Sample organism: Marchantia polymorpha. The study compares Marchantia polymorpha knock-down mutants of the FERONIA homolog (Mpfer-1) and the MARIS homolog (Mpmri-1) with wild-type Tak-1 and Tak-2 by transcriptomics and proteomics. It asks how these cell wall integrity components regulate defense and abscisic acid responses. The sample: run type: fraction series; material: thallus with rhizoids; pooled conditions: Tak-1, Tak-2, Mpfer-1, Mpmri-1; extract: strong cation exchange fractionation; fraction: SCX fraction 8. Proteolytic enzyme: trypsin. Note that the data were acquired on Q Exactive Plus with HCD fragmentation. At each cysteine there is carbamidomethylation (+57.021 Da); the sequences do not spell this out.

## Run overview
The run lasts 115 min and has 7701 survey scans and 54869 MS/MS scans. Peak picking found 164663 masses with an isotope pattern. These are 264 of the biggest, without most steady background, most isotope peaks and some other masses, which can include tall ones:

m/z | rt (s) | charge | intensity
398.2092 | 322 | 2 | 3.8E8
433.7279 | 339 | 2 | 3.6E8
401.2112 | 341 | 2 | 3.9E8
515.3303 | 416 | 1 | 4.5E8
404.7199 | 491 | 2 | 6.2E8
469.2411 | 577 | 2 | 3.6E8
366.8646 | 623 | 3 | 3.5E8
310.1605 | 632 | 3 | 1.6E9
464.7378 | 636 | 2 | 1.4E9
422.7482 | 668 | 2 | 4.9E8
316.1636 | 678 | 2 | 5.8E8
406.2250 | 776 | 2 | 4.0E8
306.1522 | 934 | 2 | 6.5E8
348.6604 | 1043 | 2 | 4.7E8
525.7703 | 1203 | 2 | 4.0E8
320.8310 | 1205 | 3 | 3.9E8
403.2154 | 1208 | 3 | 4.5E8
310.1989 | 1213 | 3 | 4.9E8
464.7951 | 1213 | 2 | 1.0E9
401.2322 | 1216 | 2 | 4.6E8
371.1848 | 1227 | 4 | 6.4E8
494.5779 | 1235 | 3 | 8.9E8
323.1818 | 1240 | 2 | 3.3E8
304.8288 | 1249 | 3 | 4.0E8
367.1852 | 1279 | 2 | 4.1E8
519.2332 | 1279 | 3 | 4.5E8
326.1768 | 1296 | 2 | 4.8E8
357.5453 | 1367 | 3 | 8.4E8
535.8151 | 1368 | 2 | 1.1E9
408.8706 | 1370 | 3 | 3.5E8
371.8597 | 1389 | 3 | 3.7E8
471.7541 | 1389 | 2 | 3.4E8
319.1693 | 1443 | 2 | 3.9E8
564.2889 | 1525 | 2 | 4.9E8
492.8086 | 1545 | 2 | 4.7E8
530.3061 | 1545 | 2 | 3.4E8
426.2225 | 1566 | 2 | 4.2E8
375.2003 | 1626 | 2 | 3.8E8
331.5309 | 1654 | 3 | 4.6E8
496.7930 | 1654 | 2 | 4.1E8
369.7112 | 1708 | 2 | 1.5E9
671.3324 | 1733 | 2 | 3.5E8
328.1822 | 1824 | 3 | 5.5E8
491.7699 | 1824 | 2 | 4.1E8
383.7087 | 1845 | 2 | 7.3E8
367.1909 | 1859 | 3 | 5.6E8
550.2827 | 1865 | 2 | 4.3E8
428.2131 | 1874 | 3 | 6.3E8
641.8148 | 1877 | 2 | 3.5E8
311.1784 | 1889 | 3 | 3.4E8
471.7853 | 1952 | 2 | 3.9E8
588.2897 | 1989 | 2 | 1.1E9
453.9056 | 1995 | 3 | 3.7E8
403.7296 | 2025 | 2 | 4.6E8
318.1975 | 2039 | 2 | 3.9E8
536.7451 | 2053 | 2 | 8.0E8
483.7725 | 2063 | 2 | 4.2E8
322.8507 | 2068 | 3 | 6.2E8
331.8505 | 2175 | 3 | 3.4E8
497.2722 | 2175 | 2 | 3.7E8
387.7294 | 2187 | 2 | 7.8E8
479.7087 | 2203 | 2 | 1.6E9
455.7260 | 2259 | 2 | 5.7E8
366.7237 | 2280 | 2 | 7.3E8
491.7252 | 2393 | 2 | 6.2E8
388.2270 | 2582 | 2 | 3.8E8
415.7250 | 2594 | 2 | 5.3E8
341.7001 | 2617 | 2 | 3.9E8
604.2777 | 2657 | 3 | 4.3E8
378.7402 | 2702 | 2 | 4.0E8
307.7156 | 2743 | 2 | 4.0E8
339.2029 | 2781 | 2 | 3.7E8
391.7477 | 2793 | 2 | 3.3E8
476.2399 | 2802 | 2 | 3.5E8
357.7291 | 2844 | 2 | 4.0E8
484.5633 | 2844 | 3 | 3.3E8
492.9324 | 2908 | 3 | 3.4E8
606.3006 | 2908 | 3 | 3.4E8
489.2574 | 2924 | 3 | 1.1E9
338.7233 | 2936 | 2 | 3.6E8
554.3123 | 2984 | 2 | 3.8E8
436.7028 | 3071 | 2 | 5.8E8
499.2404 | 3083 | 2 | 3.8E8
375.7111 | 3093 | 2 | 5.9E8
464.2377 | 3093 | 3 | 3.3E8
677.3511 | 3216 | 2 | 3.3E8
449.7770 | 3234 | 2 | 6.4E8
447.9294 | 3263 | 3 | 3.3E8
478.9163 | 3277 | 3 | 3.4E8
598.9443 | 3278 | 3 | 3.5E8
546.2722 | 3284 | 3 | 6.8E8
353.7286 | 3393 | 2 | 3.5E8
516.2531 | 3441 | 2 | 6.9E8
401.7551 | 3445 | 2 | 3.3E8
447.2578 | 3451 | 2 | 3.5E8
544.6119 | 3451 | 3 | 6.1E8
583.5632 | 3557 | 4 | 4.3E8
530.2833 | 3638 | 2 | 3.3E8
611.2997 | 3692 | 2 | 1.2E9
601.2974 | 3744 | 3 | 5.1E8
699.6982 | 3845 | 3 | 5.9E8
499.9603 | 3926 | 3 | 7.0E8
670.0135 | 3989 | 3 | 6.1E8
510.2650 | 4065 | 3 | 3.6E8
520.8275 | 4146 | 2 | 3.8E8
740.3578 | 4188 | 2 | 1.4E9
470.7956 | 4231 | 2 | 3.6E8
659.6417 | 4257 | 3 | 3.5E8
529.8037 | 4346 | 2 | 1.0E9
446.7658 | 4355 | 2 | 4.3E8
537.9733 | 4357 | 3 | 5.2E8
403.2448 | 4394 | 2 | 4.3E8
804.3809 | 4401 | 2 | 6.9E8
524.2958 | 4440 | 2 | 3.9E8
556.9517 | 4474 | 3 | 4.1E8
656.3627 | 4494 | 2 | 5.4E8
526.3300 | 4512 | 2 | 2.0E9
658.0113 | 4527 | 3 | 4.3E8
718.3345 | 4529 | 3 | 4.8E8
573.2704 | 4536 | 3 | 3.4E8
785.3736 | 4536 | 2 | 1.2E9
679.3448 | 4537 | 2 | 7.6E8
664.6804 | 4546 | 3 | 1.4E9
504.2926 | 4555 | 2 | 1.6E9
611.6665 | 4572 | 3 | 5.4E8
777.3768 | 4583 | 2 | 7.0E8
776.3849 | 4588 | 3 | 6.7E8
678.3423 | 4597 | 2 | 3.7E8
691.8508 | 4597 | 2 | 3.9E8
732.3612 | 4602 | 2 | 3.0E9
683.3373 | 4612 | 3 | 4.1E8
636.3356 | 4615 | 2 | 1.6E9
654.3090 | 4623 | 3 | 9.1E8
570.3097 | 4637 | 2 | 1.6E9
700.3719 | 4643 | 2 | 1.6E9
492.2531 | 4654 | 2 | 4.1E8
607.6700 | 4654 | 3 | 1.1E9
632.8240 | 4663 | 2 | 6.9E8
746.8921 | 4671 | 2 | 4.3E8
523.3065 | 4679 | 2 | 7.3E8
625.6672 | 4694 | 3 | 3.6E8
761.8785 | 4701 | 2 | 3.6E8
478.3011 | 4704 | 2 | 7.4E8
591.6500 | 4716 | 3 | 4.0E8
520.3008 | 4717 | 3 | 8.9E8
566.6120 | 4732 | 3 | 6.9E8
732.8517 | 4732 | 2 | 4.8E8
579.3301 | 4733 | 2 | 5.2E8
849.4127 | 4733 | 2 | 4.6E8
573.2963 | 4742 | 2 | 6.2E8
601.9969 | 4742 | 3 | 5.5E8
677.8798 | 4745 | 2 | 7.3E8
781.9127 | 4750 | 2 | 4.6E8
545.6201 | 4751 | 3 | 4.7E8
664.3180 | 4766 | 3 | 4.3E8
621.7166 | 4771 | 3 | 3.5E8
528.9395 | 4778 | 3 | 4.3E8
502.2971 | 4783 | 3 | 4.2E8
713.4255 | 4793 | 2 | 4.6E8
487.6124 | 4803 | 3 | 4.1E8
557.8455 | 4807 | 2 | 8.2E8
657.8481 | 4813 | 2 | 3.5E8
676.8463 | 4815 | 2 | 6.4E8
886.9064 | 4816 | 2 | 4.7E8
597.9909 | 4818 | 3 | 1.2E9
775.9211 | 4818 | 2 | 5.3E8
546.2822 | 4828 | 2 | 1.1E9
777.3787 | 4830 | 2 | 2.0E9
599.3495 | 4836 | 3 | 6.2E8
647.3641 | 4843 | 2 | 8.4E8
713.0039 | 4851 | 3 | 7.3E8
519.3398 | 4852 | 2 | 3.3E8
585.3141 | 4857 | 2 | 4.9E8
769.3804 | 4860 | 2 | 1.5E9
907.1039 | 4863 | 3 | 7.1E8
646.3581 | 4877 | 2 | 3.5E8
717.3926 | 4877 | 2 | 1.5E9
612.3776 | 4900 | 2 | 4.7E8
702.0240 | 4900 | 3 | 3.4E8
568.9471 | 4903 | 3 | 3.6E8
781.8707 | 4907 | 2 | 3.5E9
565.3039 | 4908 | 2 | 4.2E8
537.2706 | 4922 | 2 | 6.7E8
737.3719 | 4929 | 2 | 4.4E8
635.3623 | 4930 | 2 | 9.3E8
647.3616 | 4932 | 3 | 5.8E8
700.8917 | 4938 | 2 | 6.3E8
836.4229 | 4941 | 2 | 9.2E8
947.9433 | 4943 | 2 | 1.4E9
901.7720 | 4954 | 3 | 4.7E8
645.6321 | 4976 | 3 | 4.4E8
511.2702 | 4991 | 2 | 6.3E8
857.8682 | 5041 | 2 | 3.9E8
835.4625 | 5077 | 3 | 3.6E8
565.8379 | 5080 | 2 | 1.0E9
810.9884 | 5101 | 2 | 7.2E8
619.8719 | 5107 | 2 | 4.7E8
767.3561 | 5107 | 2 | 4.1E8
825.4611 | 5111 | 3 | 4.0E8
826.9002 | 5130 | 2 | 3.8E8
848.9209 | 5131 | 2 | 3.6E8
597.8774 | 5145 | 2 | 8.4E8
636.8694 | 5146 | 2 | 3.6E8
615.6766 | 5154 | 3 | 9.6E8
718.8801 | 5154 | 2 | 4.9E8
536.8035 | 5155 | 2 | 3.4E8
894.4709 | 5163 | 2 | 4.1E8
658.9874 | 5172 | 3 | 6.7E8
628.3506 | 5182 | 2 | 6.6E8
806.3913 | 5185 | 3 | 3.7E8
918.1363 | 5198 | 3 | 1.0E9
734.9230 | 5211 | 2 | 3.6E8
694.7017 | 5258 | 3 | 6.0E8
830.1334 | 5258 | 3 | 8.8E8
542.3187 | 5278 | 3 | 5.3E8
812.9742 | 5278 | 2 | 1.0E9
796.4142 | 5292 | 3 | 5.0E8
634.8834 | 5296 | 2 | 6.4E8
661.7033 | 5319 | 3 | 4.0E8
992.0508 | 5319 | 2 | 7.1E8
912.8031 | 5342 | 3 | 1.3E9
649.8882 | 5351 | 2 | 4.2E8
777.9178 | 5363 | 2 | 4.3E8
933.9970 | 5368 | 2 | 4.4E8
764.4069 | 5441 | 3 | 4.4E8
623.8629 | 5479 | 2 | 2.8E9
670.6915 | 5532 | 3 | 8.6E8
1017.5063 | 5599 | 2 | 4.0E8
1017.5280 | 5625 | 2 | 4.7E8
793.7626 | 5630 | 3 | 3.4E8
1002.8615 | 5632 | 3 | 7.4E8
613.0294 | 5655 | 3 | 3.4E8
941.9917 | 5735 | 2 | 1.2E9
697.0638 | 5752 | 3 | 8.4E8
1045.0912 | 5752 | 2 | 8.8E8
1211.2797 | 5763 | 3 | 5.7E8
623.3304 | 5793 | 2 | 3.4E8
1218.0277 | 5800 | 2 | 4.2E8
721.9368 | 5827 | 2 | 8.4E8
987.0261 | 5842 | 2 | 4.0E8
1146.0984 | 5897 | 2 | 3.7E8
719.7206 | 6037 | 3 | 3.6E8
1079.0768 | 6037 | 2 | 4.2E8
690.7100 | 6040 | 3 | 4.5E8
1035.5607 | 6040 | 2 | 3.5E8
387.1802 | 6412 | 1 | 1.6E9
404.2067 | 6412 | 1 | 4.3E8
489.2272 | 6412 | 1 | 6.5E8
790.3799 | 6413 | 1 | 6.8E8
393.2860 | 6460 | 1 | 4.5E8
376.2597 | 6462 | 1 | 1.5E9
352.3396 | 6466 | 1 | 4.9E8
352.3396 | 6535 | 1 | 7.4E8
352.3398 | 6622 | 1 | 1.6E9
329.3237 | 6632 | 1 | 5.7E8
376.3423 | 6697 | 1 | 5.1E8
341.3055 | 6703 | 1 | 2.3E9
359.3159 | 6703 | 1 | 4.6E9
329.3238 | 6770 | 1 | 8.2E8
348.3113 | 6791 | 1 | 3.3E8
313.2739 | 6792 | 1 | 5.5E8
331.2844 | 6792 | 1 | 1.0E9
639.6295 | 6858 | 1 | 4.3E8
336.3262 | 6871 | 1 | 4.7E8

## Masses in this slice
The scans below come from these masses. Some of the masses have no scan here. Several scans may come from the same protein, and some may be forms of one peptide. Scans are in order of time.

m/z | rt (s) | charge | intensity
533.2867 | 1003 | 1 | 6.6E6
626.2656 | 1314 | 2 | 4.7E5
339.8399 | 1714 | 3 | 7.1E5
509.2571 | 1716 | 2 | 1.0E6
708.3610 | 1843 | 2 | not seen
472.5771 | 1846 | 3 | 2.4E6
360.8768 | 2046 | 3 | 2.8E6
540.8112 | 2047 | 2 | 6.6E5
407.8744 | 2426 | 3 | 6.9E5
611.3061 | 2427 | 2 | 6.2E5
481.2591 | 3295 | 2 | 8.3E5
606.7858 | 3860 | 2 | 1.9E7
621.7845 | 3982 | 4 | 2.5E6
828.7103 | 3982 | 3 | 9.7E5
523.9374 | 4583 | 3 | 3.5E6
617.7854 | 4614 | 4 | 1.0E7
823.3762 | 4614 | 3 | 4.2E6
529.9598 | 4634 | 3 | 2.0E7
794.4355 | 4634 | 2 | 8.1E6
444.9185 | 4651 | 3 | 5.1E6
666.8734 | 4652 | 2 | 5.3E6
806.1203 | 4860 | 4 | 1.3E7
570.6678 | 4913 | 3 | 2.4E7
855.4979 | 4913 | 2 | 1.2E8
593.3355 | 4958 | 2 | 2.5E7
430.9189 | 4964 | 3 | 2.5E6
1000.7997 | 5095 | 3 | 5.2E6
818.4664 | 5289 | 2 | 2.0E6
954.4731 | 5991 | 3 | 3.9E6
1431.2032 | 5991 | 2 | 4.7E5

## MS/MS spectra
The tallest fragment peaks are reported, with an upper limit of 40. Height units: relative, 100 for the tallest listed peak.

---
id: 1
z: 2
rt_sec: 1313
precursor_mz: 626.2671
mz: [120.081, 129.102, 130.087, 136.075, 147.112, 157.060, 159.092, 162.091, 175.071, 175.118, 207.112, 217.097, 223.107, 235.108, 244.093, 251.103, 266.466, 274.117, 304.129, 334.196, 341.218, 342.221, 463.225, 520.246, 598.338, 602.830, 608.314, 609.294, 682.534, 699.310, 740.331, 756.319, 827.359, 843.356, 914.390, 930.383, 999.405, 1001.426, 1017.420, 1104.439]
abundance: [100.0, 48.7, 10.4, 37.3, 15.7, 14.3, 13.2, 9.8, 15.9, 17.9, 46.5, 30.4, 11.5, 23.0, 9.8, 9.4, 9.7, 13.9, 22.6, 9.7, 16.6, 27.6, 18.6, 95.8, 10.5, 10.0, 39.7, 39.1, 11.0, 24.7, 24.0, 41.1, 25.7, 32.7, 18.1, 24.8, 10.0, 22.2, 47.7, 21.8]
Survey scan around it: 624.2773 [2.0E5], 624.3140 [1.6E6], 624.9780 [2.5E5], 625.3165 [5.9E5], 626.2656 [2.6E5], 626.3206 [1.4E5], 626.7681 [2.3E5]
Fragment assignments: no ion series assigned
Top candidate: not identified

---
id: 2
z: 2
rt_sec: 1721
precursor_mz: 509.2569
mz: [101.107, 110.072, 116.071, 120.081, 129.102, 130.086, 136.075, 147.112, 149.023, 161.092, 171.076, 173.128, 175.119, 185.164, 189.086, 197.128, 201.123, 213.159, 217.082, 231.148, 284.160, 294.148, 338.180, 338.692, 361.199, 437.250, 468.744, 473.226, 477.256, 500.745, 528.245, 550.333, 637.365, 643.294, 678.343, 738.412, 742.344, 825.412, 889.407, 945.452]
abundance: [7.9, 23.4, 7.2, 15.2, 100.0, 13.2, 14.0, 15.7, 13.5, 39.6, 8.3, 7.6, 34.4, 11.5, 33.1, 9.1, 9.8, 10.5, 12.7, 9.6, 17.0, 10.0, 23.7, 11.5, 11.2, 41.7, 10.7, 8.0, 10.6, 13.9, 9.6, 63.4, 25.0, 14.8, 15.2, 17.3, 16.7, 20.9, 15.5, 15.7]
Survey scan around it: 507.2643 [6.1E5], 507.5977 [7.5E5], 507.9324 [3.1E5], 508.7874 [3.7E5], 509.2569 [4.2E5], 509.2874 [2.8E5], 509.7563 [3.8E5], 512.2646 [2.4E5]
Fragment assignments:
  129.10 y1-H2O
  825.41 y7-CH4SO
  742.34 y6
  147.11 y1
  889.41 y7
  678.34 y6-CH4SO
  120.08 imm(F)
  136.08 imm(Y)
  500.75 p-NH3++
  130.09 y1-NH3
  477.26 p-CH4SO++
  294.15 y2
  528.25 y4
  101.11 a1
Top candidate: KFVDYAM(+15.99)K
Match confidence: 99%

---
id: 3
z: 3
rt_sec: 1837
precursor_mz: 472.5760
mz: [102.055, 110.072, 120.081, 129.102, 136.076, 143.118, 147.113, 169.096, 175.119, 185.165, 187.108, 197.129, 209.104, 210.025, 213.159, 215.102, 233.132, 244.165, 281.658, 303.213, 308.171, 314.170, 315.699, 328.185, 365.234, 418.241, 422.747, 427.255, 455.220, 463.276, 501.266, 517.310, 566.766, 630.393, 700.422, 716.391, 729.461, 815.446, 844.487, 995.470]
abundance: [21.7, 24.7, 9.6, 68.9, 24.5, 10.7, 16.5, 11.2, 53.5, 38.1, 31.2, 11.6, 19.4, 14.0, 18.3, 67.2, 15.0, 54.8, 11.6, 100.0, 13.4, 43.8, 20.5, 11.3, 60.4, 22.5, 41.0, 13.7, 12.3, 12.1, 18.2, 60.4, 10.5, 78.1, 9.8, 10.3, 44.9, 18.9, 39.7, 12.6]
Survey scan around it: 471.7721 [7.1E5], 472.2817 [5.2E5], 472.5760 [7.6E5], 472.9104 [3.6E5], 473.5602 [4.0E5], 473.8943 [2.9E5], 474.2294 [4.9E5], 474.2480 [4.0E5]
Fragment assignments:
  129.10 y1-H2O
  244.17 y2
  185.17 a2
  187.11 y3++
  110.07 imm(H)
  136.08 imm(Y)
  102.06 imm(E)
  213.16 b2
  501.27 y5
  147.11 y1
  308.17 int. VAH
  995.47 y9
  566.77 y10++
Top candidate: IVAHYTTEAGEPK
Match confidence: 99%

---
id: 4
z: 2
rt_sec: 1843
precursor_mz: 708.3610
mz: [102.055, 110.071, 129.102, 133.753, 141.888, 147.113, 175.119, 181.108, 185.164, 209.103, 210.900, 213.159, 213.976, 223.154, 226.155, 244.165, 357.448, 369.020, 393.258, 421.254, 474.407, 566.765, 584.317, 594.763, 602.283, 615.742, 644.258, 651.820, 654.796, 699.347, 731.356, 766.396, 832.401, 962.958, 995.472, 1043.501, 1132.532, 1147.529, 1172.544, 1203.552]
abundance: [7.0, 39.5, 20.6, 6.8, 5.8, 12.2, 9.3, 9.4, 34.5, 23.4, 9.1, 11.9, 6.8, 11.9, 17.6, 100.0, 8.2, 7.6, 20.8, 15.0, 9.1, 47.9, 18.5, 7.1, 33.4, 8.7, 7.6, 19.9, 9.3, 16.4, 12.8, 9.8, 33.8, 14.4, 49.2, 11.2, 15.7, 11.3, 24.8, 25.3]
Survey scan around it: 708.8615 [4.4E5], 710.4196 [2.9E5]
The same neutral mass as scan 3, at another charge and at about the same time. The peaks in common include that scan's b2, y1, y2, y9 and y10++.
Fragment assignments:
  244.17 y2
  995.47 y9
  566.77 y10++
  110.07 imm(H)
  185.16 a2
  832.40 y8
  602.28 y11++
  1203.55 y11
  1172.54 b11
  209.10 int. AH
  393.26 a4
  129.10 y1-H2O
  651.82 y12++
  584.32 b5
  226.16 y2-H2O
  699.35 p-H2O++
  1132.53 y10
  421.25 b4
  731.36 y7
  147.11 y1
  213.16 b2
  1043.50 b10
  181.11 int. AH-CO
  102.06 imm(E)
Top candidate: IVAHYTTEAGEPK
Match confidence: 99%

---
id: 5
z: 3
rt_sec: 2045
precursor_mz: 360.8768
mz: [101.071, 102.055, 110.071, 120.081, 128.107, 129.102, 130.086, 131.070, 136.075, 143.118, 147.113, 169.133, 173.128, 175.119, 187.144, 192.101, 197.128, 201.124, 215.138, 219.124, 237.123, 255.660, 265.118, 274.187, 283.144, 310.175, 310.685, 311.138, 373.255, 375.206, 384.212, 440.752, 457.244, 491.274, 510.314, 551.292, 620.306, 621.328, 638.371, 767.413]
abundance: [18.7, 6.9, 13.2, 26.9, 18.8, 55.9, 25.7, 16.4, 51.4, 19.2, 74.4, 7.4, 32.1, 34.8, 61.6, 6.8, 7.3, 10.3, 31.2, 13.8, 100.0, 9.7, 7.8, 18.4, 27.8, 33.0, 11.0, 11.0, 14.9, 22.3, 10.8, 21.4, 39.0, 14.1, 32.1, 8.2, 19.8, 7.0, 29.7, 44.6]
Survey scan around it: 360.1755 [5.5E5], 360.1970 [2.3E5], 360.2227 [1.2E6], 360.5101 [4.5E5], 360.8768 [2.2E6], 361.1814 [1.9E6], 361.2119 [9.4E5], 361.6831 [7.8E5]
Fragment assignments:
  767.41 y6
  175.12 y1
  173.13 a2
  510.31 y4
  638.37 y5
  375.21 y6-H2O++
  440.75 y7++
  101.07 imm(Q)
  274.19 y2
  373.26 y3
  491.27 y8++
  110.07 imm(H)
  384.21 y6++
  201.12 b2
  255.66 y4++
  102.06 imm(E)
Top candidate: VTLEQHVVR
Match confidence: 99%

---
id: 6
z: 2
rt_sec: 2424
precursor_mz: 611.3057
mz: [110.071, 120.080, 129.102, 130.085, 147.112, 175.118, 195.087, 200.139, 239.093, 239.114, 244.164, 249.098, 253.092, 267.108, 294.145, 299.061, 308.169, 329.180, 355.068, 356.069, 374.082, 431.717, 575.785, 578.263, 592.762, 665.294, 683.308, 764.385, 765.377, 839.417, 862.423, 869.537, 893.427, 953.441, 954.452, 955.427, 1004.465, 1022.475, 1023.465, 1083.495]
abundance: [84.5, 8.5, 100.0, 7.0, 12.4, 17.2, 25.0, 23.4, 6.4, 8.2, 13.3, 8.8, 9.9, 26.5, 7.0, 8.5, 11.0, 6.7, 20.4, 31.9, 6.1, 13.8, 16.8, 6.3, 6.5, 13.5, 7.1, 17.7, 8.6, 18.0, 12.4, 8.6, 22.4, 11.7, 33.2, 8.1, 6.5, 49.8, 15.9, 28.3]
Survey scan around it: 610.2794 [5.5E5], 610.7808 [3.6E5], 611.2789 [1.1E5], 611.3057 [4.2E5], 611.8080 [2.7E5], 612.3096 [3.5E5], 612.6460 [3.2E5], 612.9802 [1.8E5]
Fragment assignments:
  1022.48 y8
  200.14 b2
  893.43 y7
  764.39 y6
  175.12 y1
  575.79 y9++
  120.08 imm(F)
  329.18 b3
  1004.47 y8-H2O
Top candidate: AKEEEELFAR
Match confidence: 90%

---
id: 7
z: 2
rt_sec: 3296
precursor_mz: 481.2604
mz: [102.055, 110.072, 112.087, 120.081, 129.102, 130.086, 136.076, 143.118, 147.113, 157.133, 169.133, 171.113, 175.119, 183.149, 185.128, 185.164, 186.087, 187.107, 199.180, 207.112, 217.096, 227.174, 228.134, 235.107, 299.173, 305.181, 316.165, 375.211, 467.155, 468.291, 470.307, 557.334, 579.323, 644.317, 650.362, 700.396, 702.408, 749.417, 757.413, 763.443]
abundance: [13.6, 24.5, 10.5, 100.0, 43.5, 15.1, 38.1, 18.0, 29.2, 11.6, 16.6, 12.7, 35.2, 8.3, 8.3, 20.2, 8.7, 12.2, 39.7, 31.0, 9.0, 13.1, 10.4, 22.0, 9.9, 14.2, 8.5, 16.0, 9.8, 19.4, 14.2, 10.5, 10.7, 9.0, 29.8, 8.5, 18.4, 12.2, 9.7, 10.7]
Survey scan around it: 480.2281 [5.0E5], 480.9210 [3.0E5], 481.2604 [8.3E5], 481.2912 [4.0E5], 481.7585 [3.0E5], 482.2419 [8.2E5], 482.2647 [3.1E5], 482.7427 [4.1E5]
Fragment assignments: no ion series assigned
Top candidate: none found

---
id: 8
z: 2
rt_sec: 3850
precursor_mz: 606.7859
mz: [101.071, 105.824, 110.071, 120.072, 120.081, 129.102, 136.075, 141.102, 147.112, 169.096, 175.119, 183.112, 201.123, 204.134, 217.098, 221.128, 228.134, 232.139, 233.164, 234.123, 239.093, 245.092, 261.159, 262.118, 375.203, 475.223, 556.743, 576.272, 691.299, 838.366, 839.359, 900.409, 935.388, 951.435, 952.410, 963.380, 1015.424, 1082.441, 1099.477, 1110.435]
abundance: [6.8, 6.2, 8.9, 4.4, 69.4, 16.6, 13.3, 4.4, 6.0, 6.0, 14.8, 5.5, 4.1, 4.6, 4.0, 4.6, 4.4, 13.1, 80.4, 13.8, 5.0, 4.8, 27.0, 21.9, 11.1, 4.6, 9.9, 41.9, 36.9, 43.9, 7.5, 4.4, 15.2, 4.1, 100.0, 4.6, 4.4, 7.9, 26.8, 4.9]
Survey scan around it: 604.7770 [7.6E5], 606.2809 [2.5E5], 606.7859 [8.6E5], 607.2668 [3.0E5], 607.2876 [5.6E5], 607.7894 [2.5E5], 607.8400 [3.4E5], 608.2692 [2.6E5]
Fragment assignments:
  952.41 y8
  233.16 a2
  120.08 imm(F)
  838.37 y7
  576.27 y5
  691.30 y6
  261.16 b2
  1099.48 y9
  262.12 int. FN
  935.39 y8-NH3
  175.12 y1
  234.12 int. FN-CO
  232.14 y2
  375.20 b3
  1082.44 y9-NH3
  475.22 y4
Top candidate: IFNFDTNEGR
Match confidence: 99%

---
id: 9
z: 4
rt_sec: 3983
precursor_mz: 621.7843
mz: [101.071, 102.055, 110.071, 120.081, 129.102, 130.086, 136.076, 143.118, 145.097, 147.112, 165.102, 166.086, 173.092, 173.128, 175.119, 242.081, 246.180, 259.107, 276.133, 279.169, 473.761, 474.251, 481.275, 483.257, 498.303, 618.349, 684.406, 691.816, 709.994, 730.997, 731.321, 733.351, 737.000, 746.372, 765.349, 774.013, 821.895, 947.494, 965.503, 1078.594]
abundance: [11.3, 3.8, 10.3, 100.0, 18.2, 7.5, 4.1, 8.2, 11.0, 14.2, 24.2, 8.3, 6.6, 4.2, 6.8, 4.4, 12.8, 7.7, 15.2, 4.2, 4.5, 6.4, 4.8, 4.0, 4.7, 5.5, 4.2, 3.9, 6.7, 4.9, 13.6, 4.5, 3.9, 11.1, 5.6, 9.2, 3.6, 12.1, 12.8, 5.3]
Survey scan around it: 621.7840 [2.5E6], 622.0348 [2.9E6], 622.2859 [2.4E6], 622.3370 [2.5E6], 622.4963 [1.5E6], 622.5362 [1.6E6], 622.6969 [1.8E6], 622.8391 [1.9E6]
Fragment assignments:
  120.08 imm(F)
  129.10 y1-H2O
  276.13 b2
  147.11 y1
  246.18 y2
  101.07 imm(Q)
  110.07 imm(H)
  259.11 b2-NH3
  130.09 y1-NH3
  765.35 y12++
  618.35 y5
  473.76 y8++
  733.35 y12-CH4SO++
  691.82 y11++
  737.00 y18+++
  102.06 imm(E)
  821.90 y13++
Top candidate: FQQDDAHIFCM(+15.99)ESQIKDEVK
Match confidence: 90%

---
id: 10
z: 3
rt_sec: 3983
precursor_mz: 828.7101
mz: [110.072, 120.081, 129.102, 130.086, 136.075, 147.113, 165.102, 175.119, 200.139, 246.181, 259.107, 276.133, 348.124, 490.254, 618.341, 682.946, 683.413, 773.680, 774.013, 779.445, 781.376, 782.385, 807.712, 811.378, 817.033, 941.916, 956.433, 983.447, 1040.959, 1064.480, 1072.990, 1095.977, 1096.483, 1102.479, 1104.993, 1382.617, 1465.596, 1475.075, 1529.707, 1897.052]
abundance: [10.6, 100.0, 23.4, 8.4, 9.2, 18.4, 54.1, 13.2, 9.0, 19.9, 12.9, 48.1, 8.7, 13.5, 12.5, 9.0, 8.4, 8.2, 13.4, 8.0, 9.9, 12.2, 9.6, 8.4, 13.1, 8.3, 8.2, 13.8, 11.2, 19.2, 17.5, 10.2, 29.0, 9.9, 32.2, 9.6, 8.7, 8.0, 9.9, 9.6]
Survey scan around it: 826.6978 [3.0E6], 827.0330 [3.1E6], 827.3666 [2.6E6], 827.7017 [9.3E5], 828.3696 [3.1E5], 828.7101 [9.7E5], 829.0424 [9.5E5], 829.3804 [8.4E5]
The same neutral mass as scan 9, at another charge and at about the same time. The peaks in common include scan 9's b2, y1, y2 and y5.
Fragment assignments:
  120.08 imm(F)
  276.13 b2
  1104.99 y18++
  1096.48 y18-NH3++
  129.10 y1-H2O
  246.18 y2
  147.11 y1
  1072.99 y18-CH4SO++
  983.45 y16++
  490.25 y4
  259.11 b2-NH3
  618.34 y5
  1040.96 y17++
  110.07 imm(H)
  1095.98 y18-H2O++
  1102.48 b9
  1529.71 y12
  1382.62 y11
  130.09 y1-NH3
Top candidate: FQQDDAHIFCM(+15.99)ESQIKDEVK
Match confidence: 90%

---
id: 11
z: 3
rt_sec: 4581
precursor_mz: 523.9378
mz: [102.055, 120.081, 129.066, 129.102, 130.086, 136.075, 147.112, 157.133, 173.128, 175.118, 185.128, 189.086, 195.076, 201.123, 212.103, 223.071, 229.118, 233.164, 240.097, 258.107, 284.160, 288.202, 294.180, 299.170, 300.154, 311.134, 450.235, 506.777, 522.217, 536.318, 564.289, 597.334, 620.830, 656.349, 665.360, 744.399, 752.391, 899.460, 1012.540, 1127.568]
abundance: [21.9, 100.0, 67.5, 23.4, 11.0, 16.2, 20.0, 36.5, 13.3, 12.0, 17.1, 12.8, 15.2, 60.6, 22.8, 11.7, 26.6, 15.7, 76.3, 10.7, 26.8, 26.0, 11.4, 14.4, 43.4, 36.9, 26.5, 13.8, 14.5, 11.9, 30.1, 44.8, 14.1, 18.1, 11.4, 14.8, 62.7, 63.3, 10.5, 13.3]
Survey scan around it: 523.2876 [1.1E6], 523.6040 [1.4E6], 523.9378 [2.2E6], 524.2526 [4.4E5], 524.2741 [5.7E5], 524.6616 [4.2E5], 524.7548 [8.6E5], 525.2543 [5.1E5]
Fragment assignments:
  120.08 imm(F)
  240.10 b2-H2O
  899.46 y7
  752.39 y6
  201.12 int. LD-CO
  300.15 int. ALD
  311.13 b3-H2O
  157.13 int. AL-CO
  564.29 y9++
  229.12 int. LD
  450.24 y7++
  129.10 y1-H2O
  102.06 a1
  147.11 y1
  656.35 y11++
  185.13 int. AL
  620.83 y10++
  506.78 y8++
  1127.57 y9
  536.32 y4
  294.18 y2
  665.36 y5
  130.09 y1-NH3
  258.11 b2
  1012.54 y8
Top candidate: EQALDIFSENKFK isolated at M+1
Match confidence: 99%

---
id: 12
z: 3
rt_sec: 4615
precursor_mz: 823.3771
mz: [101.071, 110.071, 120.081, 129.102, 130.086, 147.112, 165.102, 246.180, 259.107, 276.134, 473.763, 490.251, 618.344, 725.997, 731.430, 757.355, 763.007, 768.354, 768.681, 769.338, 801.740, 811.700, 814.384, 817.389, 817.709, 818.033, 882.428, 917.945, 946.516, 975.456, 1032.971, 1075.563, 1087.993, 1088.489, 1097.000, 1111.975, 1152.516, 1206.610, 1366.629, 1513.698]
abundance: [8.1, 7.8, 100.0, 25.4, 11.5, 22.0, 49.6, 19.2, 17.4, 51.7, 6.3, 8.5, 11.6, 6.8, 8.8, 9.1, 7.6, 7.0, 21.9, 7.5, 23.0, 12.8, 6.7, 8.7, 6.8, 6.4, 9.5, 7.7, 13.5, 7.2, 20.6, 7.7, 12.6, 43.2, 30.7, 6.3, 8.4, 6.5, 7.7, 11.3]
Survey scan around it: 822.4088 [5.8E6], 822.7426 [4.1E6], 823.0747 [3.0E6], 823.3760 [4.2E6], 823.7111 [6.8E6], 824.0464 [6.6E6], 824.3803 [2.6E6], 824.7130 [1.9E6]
Compared with scan 9, this peptide measures about 16.00 Da lighter. Shared peaks include scan 9's b2, y1, y2, y5 and y8++. Shifted by that mass, divided by the ion's charge: scan 9's y12++ to 757.36.
Fragment assignments:
  120.08 imm(F)
  276.13 b2
  1088.49 y18-NH3++
  1097.00 y18++
  129.10 y1-H2O
  147.11 y1
  1032.97 y17++
  246.18 y2
  259.11 b2-NH3
  946.52 y8
  1087.99 y18-H2O++
  618.34 y5
  130.09 y1-NH3
  1513.70 y12
  882.43 y14++
  757.36 y12++
  731.43 y6
  490.25 y4
  1152.52 b19-H2O++
  101.07 imm(Q)
  110.07 imm(H)
  1366.63 y11
  917.95 y15++
  1075.56 y9
  975.46 y16++
  817.71 p-NH3+++
  1206.61 y10
  473.76 y8++
  1111.98 b18++
Top candidate: FQQDDAHIFCMESQIKDEVK
Match confidence: 99%

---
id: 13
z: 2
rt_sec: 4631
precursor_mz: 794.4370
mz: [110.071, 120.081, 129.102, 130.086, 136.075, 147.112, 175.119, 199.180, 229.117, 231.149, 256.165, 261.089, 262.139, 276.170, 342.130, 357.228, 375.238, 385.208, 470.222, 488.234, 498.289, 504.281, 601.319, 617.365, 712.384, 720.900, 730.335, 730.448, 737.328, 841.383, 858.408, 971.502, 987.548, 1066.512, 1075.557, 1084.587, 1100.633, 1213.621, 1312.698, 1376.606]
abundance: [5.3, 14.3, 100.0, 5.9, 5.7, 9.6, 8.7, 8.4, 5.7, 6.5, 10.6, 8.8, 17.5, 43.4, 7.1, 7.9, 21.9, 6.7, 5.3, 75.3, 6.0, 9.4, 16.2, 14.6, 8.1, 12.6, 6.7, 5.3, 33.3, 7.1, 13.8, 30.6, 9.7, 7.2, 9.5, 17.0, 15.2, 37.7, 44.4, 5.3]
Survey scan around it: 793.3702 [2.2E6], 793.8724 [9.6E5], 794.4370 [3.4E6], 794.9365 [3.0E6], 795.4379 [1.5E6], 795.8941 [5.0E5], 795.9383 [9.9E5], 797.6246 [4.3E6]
Fragment assignments:
  129.10 y1-H2O
  488.23 y4
  1312.70 y11
  276.17 b2
  1213.62 y10
  971.50 y8
  375.24 b3
  262.14 y2
  1084.59 y9
  601.32 y5
  1100.63 b9
  617.37 b5
  120.08 imm(F)
  720.90 y12++
  987.55 b8
  147.11 y1
  504.28 b4
  357.23 b3-H2O
  342.13 int. PED
  130.09 y1-NH3
  229.12 int. VE
  470.22 y4-H2O
  730.45 b6
Top candidate: FKVEIIQELPEDK
Match confidence: 99%

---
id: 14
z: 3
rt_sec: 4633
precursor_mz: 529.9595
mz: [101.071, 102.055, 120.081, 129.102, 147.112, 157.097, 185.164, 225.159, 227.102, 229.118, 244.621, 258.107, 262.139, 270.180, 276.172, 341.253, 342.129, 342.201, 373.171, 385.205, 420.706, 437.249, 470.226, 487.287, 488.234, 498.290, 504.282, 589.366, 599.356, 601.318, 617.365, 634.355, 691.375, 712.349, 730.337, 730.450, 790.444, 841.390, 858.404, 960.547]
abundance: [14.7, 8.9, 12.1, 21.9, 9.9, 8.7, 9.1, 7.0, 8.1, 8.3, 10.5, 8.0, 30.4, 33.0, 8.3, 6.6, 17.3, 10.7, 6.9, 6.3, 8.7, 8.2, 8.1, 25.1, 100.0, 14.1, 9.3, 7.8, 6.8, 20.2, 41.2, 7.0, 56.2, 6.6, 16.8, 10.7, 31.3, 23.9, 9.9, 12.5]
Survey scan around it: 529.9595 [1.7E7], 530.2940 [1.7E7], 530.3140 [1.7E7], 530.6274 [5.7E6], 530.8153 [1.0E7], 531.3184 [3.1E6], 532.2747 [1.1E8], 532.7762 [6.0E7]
The same neutral mass as scan 13, at another charge and at about the same time. The peaks in common include scan 13's b2, b4, b5, b6, y1, y2, y4 and y5.
Fragment assignments:
  488.23 y4
  617.37 b5
  262.14 y2
  841.39 y7-NH3
  129.10 y1-H2O
  601.32 y5
  342.13 int. PED
  101.07 imm(Q)
  120.08 imm(F)
  342.20 int. VEI
  730.45 b6
  244.62 y4++
  147.11 y1
  504.28 b4
  102.06 imm(E)
  420.71 y7-H2O++
  229.12 int. VE
  276.17 b2
  470.23 y4-H2O
  227.10 int. PE
  258.11 int. QE
  589.37 a5
  373.17 y3-H2O
  712.35 y6-H2O
Top candidate: FKVEIIQELPEDK
Match confidence: 99%
Probable second peptide in the scan: VGLVGFPSVGK, charge 2, m/z 530.31; its peaks: b2 157.10, b3 270.18, y5 487.29, y6 634.36, y7 691.38, y8 790.44, y10 960.55

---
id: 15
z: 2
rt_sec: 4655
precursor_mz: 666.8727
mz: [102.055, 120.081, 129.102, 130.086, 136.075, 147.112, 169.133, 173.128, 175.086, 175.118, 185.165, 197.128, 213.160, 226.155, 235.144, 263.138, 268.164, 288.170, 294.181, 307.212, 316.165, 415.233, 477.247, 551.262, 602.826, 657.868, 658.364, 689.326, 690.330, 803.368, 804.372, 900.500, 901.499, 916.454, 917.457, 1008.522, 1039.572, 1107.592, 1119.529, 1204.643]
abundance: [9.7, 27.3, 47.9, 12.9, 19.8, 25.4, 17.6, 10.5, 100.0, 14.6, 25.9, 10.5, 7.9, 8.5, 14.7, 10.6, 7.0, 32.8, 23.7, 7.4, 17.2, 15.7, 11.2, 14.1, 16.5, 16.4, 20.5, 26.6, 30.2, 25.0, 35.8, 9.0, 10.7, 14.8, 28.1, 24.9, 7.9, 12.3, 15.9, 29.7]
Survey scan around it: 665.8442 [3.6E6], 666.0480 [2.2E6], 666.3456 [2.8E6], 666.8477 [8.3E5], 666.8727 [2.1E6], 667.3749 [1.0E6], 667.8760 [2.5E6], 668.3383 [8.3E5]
Fragment assignments:
  129.10 y1-H2O
  1204.64 y10
  120.08 imm(F)
  147.11 y1
  1008.52 y8
  294.18 y2
  658.36 p-NH3++
  602.83 y10++
  657.87 p-H2O++
  130.09 y1-NH3
  1107.59 y9
  102.06 imm(E)
  226.16 b2
  1039.57 b9
  307.21 b3-H2O
Top candidate: KPVTELLEEFK
Match confidence: 99%

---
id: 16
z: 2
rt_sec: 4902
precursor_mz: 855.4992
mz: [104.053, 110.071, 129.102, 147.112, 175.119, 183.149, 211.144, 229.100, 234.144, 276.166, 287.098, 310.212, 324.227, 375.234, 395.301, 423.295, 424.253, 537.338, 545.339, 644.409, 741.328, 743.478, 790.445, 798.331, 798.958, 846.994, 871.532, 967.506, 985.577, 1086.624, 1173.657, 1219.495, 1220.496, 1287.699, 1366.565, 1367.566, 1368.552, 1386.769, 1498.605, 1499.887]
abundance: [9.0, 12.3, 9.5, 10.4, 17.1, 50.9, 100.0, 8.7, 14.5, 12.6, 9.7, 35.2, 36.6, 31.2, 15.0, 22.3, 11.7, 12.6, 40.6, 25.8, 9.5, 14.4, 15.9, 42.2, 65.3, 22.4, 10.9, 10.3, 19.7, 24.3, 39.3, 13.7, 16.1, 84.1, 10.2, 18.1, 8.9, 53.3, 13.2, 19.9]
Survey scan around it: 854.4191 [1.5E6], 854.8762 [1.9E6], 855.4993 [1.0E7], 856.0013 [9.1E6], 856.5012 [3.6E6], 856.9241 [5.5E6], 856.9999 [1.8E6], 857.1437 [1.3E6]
Fragment assignments:
  211.14 b2
  1287.70 y12
  798.96 y15++
  1386.77 y13
  183.15 a2
  545.34 y5
  1173.66 y11
  324.23 b3
  310.21 int. PIV
  375.23 y3
  644.41 y6
  1086.62 y10
  423.30 b4
  985.58 y9
  175.12 y1
  790.45 y15-NH3++
  395.30 a4
  743.48 y7
  276.17 y2
  537.34 b5
  424.25 int. PIVN
  871.53 y8
Top candidate: IPIVNSTNQVVGIVTR
Match confidence: 99%

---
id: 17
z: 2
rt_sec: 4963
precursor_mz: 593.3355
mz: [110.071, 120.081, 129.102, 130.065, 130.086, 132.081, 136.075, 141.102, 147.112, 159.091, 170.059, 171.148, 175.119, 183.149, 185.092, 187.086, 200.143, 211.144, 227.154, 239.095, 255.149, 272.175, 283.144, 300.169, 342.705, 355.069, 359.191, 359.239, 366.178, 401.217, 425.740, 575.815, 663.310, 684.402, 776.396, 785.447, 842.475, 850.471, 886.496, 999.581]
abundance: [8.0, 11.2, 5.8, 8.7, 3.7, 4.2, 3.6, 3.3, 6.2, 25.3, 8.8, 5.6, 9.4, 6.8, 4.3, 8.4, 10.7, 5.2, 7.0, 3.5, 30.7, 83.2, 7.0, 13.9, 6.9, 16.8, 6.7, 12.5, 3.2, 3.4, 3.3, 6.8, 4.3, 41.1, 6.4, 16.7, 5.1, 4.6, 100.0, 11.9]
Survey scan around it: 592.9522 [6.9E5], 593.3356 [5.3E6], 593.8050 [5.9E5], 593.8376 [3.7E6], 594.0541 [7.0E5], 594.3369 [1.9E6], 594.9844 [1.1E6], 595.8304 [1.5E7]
Fragment assignments:
  886.50 y8
  272.18 a2
  684.40 y6
  159.09 imm(W)
  785.45 y7
  300.17 b2
  359.24 y3
  999.58 y9
  175.12 y1
  342.71 y6++
  183.15 int. PL-CO
  211.14 int. PL
  401.22 b3
Top candidate: WITTPLDIAR
Match confidence: 99%

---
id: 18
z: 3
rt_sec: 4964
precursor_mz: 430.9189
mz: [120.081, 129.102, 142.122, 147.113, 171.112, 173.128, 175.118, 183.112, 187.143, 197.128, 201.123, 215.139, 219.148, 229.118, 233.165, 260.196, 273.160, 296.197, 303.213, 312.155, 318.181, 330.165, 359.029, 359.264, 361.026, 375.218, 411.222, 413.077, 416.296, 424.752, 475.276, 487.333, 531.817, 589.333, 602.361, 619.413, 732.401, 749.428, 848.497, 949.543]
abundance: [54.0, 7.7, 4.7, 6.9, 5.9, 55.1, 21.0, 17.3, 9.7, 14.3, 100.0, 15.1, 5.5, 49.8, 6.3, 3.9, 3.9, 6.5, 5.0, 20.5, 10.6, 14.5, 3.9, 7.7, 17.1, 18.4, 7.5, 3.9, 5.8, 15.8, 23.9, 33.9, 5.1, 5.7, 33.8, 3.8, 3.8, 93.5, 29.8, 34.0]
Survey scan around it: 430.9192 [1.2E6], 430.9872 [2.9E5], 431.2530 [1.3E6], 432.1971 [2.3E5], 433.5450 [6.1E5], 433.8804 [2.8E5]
Fragment assignments:
  201.12 a2
  749.43 y6
  120.08 imm(F)
  229.12 b2
  949.54 y8
  487.33 y4
  602.36 y5
  848.50 y7
  475.28 y8++
  175.12 y1
  312.16 int. DIT-H2O
  375.22 y6++
  424.75 y7++
  215.14 int. IT
  330.17 int. DIT
  197.13 int. IT-H2O
  187.14 int. IT-CO
  416.30 y3
  589.33 y10++
  531.82 y9++
  303.21 y2
  732.40 y6-NH3
Top candidate: IDITVFDALKR
Match confidence: 99%

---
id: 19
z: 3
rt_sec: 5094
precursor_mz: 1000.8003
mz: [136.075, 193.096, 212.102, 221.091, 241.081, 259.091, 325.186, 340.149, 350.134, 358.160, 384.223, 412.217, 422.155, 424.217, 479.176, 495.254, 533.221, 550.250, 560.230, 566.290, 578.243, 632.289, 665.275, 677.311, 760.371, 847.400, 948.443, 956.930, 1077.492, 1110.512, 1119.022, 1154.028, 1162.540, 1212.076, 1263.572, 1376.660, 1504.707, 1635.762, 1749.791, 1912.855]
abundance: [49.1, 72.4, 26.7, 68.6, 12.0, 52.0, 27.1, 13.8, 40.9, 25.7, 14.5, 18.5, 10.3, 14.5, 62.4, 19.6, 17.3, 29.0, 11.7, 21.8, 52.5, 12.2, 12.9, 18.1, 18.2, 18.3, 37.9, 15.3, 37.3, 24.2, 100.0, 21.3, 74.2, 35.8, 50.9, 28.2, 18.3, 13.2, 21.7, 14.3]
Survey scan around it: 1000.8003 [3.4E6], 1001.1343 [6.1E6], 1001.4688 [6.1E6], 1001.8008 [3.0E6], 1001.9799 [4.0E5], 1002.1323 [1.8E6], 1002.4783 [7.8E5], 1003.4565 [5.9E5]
Fragment assignments:
  1119.02 y19++
  1162.54 y20++
  193.10 a2
  221.09 b2
  479.18 b4
  578.24 b5
  259.09 int. EE
  1263.57 y11
  136.08 imm(Y)
  350.13 b3
  948.44 y9
  1077.49 y10
  1212.08 y21++
  550.25 a5
  1376.66 y12
  325.19 int. PNI
  212.10 int. PN
  358.16 int. EEV
  1110.51 y19-NH3++
  566.29 y5
  1749.79 y15
  1154.03 y20-NH3++
  495.25 y4
  412.22 int. SPNI
  847.40 y8
  1504.71 y13
  760.37 y7
  677.31 b6
  956.93 y16++
  424.22 y3
  1912.86 y16
  340.15 int. EEV-H2O
  1635.76 y14
  632.29 y11++
  241.08 int. EE-H2O
  560.23 b5-H2O
  422.16 int. YEE
Top candidate: GYEEVVSPNIYNMQLWETSGHAANYK
Match confidence: 99%

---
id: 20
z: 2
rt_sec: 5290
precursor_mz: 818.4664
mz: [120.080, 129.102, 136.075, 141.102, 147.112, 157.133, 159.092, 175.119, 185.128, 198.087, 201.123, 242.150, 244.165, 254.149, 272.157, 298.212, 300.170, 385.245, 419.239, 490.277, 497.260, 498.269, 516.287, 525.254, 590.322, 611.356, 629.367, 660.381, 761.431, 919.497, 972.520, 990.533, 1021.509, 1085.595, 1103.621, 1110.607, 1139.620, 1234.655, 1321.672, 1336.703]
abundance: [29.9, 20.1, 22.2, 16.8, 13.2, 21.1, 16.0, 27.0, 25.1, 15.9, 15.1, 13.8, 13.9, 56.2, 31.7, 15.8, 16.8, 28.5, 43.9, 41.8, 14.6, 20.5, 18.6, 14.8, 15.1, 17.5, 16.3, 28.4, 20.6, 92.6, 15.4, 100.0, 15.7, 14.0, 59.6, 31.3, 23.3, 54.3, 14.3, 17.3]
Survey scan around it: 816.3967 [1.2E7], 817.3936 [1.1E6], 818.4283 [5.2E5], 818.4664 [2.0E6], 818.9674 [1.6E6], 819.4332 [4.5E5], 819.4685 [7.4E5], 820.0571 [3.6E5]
Fragment assignments: no ion series assigned
Top candidate: no reliable match

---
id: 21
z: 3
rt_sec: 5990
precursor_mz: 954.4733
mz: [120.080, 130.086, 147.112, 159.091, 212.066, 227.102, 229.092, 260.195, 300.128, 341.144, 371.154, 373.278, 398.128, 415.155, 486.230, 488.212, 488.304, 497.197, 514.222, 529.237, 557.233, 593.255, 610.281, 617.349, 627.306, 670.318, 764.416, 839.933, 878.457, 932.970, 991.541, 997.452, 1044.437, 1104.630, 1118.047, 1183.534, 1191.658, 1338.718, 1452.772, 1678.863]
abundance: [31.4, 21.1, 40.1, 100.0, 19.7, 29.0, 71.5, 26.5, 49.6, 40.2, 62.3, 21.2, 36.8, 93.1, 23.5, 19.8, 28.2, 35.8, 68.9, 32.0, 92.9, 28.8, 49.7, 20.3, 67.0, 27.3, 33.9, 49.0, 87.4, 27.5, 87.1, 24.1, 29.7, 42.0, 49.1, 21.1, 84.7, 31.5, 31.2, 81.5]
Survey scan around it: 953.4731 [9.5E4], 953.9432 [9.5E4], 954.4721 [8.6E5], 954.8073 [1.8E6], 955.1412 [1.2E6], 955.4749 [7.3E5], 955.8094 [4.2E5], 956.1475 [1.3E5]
Fragment assignments:
  159.09 imm(W)
  415.16 b4
  557.23 int. PSGEW
  878.46 y7
  991.54 y8
  1191.66 y10
  1678.86 y14
  229.09 b2
  514.22 b5
  627.31 b6
  371.15 int. PSGE
  610.28 b6-NH3
  300.13 b3
  1118.05 y19++
  839.93 y14++
  1104.63 y9
  341.14 int. PEN
  147.11 y1
  398.13 b4-NH3
  497.20 b5-NH3
  764.42 y6
  1338.72 y11
  120.08 imm(F)
  1452.77 y12
  227.10 int. PE
  488.30 y4
  932.97 y15++
  260.20 y2
  997.45 b10
  486.23 a5
  373.28 y3
  130.09 y1-NH3
  1183.53 b11
  617.35 y5
  488.21 int. PENF
  212.07 b2-NH3
Top candidate: NNADVLPSGEWPENFSLLNFEDLLK
Match confidence: 99%

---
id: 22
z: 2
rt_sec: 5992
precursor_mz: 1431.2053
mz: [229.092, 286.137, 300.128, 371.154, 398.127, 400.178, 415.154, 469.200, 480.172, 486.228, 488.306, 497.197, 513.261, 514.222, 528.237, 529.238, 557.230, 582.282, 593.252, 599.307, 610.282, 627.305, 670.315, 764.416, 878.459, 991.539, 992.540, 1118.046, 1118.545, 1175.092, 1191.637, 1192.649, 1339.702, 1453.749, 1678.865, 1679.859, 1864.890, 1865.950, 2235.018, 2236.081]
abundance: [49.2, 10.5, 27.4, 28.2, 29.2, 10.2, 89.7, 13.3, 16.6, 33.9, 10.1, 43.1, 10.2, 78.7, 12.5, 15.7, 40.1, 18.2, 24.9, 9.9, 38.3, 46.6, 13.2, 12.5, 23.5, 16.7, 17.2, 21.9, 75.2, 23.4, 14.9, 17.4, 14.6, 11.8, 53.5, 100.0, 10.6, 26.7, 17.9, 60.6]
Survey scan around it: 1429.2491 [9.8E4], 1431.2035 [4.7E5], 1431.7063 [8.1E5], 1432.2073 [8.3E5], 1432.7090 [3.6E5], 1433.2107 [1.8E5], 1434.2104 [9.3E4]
Same neutral mass as scan 21, in a different charge state and at about the same time. Shared peaks include scan 21's b5, b6, y4, y6, y7, y8, y14 and y19++.
Fragment assignments:
  1679.86 y14 M+1
  415.15 b4
  514.22 b5
  1678.87 y14
  229.09 b2
  627.31 b6
  497.20 b5-NH3
  557.23 int. PSGEW
  610.28 b6-NH3
  486.23 a5
  398.13 b4-NH3
  371.15 int. PSGE
  300.13 b3
  878.46 y7
  1118.05 y19++
  992.54 y8 M+1
  991.54 y8
  764.42 y6
  286.14 int. ADV
  400.18 int. NADV
  488.31 y4
  599.31 a6
Top candidate: NNADVLPSGEWPENFSLLNFEDLLK
Match confidence: 90%

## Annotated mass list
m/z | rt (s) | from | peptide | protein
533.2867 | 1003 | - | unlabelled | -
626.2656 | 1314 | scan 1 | unlabelled | -
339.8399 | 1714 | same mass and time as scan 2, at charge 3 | KFVDYAM(+15.99)K | threonine--tRNA ligase (A0AAF6ATB1)
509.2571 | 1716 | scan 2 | KFVDYAM(+15.99)K | threonine--tRNA ligase (A0AAF6ATB1)
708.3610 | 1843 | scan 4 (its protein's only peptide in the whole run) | IVAHYTTEAGEPK | 7-dehydrocholesterol reductase (A0A176WHA6) (rests on one peptide)
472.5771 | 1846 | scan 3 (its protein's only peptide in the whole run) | IVAHYTTEAGEPK | 7-dehydrocholesterol reductase (A0A176WHA6) (rests on one peptide)
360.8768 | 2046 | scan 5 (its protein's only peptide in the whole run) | VTLEQHVVR | Uncharacterized protein (A0A176WN42) (rests on one peptide)
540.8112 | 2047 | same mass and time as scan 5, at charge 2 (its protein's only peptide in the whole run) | VTLEQHVVR | Uncharacterized protein (A0A176WN42) (rests on one peptide)
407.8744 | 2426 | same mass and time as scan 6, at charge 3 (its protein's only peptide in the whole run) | AKEEEELFAR | Sas10 C-terminal domain-containing protein (A0AAF6BB54) (rests on one peptide)
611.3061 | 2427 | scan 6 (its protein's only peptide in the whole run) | AKEEEELFAR | Sas10 C-terminal domain-containing protein (A0AAF6BB54) (rests on one peptide)
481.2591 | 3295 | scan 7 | unlabelled | -
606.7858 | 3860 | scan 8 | IFNFDTNEGR | threonine--tRNA ligase (A0AAF6ATB1)
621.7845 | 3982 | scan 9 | FQQDDAHIFCM(+15.99)ESQIKDEVK | threonine--tRNA ligase (A0AAF6ATB1)
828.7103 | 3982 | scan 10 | FQQDDAHIFCM(+15.99)ESQIKDEVK | threonine--tRNA ligase (A0AAF6ATB1)
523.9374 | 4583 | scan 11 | EQALDIFSENKFK isolated at M+1 | threonine--tRNA ligase (A0AAF6ATB1)
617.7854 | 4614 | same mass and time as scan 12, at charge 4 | FQQDDAHIFCMESQIKDEVK | threonine--tRNA ligase (A0AAF6ATB1)
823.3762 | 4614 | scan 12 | FQQDDAHIFCMESQIKDEVK | threonine--tRNA ligase (A0AAF6ATB1)
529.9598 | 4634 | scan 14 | FKVEIIQELPEDK | threonine--tRNA ligase (A0AAF6ATB1)
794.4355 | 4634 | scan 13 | FKVEIIQELPEDK | threonine--tRNA ligase (A0AAF6ATB1)
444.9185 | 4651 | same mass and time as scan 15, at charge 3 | KPVTELLEEFK | threonine--tRNA ligase (A0AAF6ATB1)
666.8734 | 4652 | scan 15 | KPVTELLEEFK | threonine--tRNA ligase (A0AAF6ATB1)
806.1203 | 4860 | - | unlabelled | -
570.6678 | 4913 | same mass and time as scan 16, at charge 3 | IPIVNSTNQVVGIVTR | CBS domain-containing protein (A0A176W059)
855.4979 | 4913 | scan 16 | IPIVNSTNQVVGIVTR | CBS domain-containing protein (A0A176W059)
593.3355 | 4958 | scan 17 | WITTPLDIAR | threonine--tRNA ligase (A0AAF6ATB1)
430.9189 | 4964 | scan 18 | IDITVFDALKR | threonine--tRNA ligase (A0AAF6ATB1)
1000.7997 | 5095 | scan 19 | GYEEVVSPNIYNMQLWETSGHAANYK | threonine--tRNA ligase (A0AAF6ATB1)
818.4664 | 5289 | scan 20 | unlabelled | -
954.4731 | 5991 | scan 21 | NNADVLPSGEWPENFSLLNFEDLLK | CBS domain-containing protein (A0A176W059)
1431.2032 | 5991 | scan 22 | NNADVLPSGEWPENFSLLNFEDLLK | CBS domain-containing protein (A0A176W059)

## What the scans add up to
- Scans 2, 8, 9, 10, 11, 12, 13, 14, 15, 17, 18 and 19: 9 peptides of threonine--tRNA ligase (Mp_1g23020, A0AAF6ATB1). These scans cover residues 103-112, 146-155, 231-254, 375-400, 465-484, 551-561, 636-643 and 705-715 of its 722 residues.
- Scans 16, 21 and 22: 2 peptides of CBS domain-containing protein (AXG93_2145s1340, A0A176W059). These scans cover residues 80-104 and 212-227 of its 311 residues.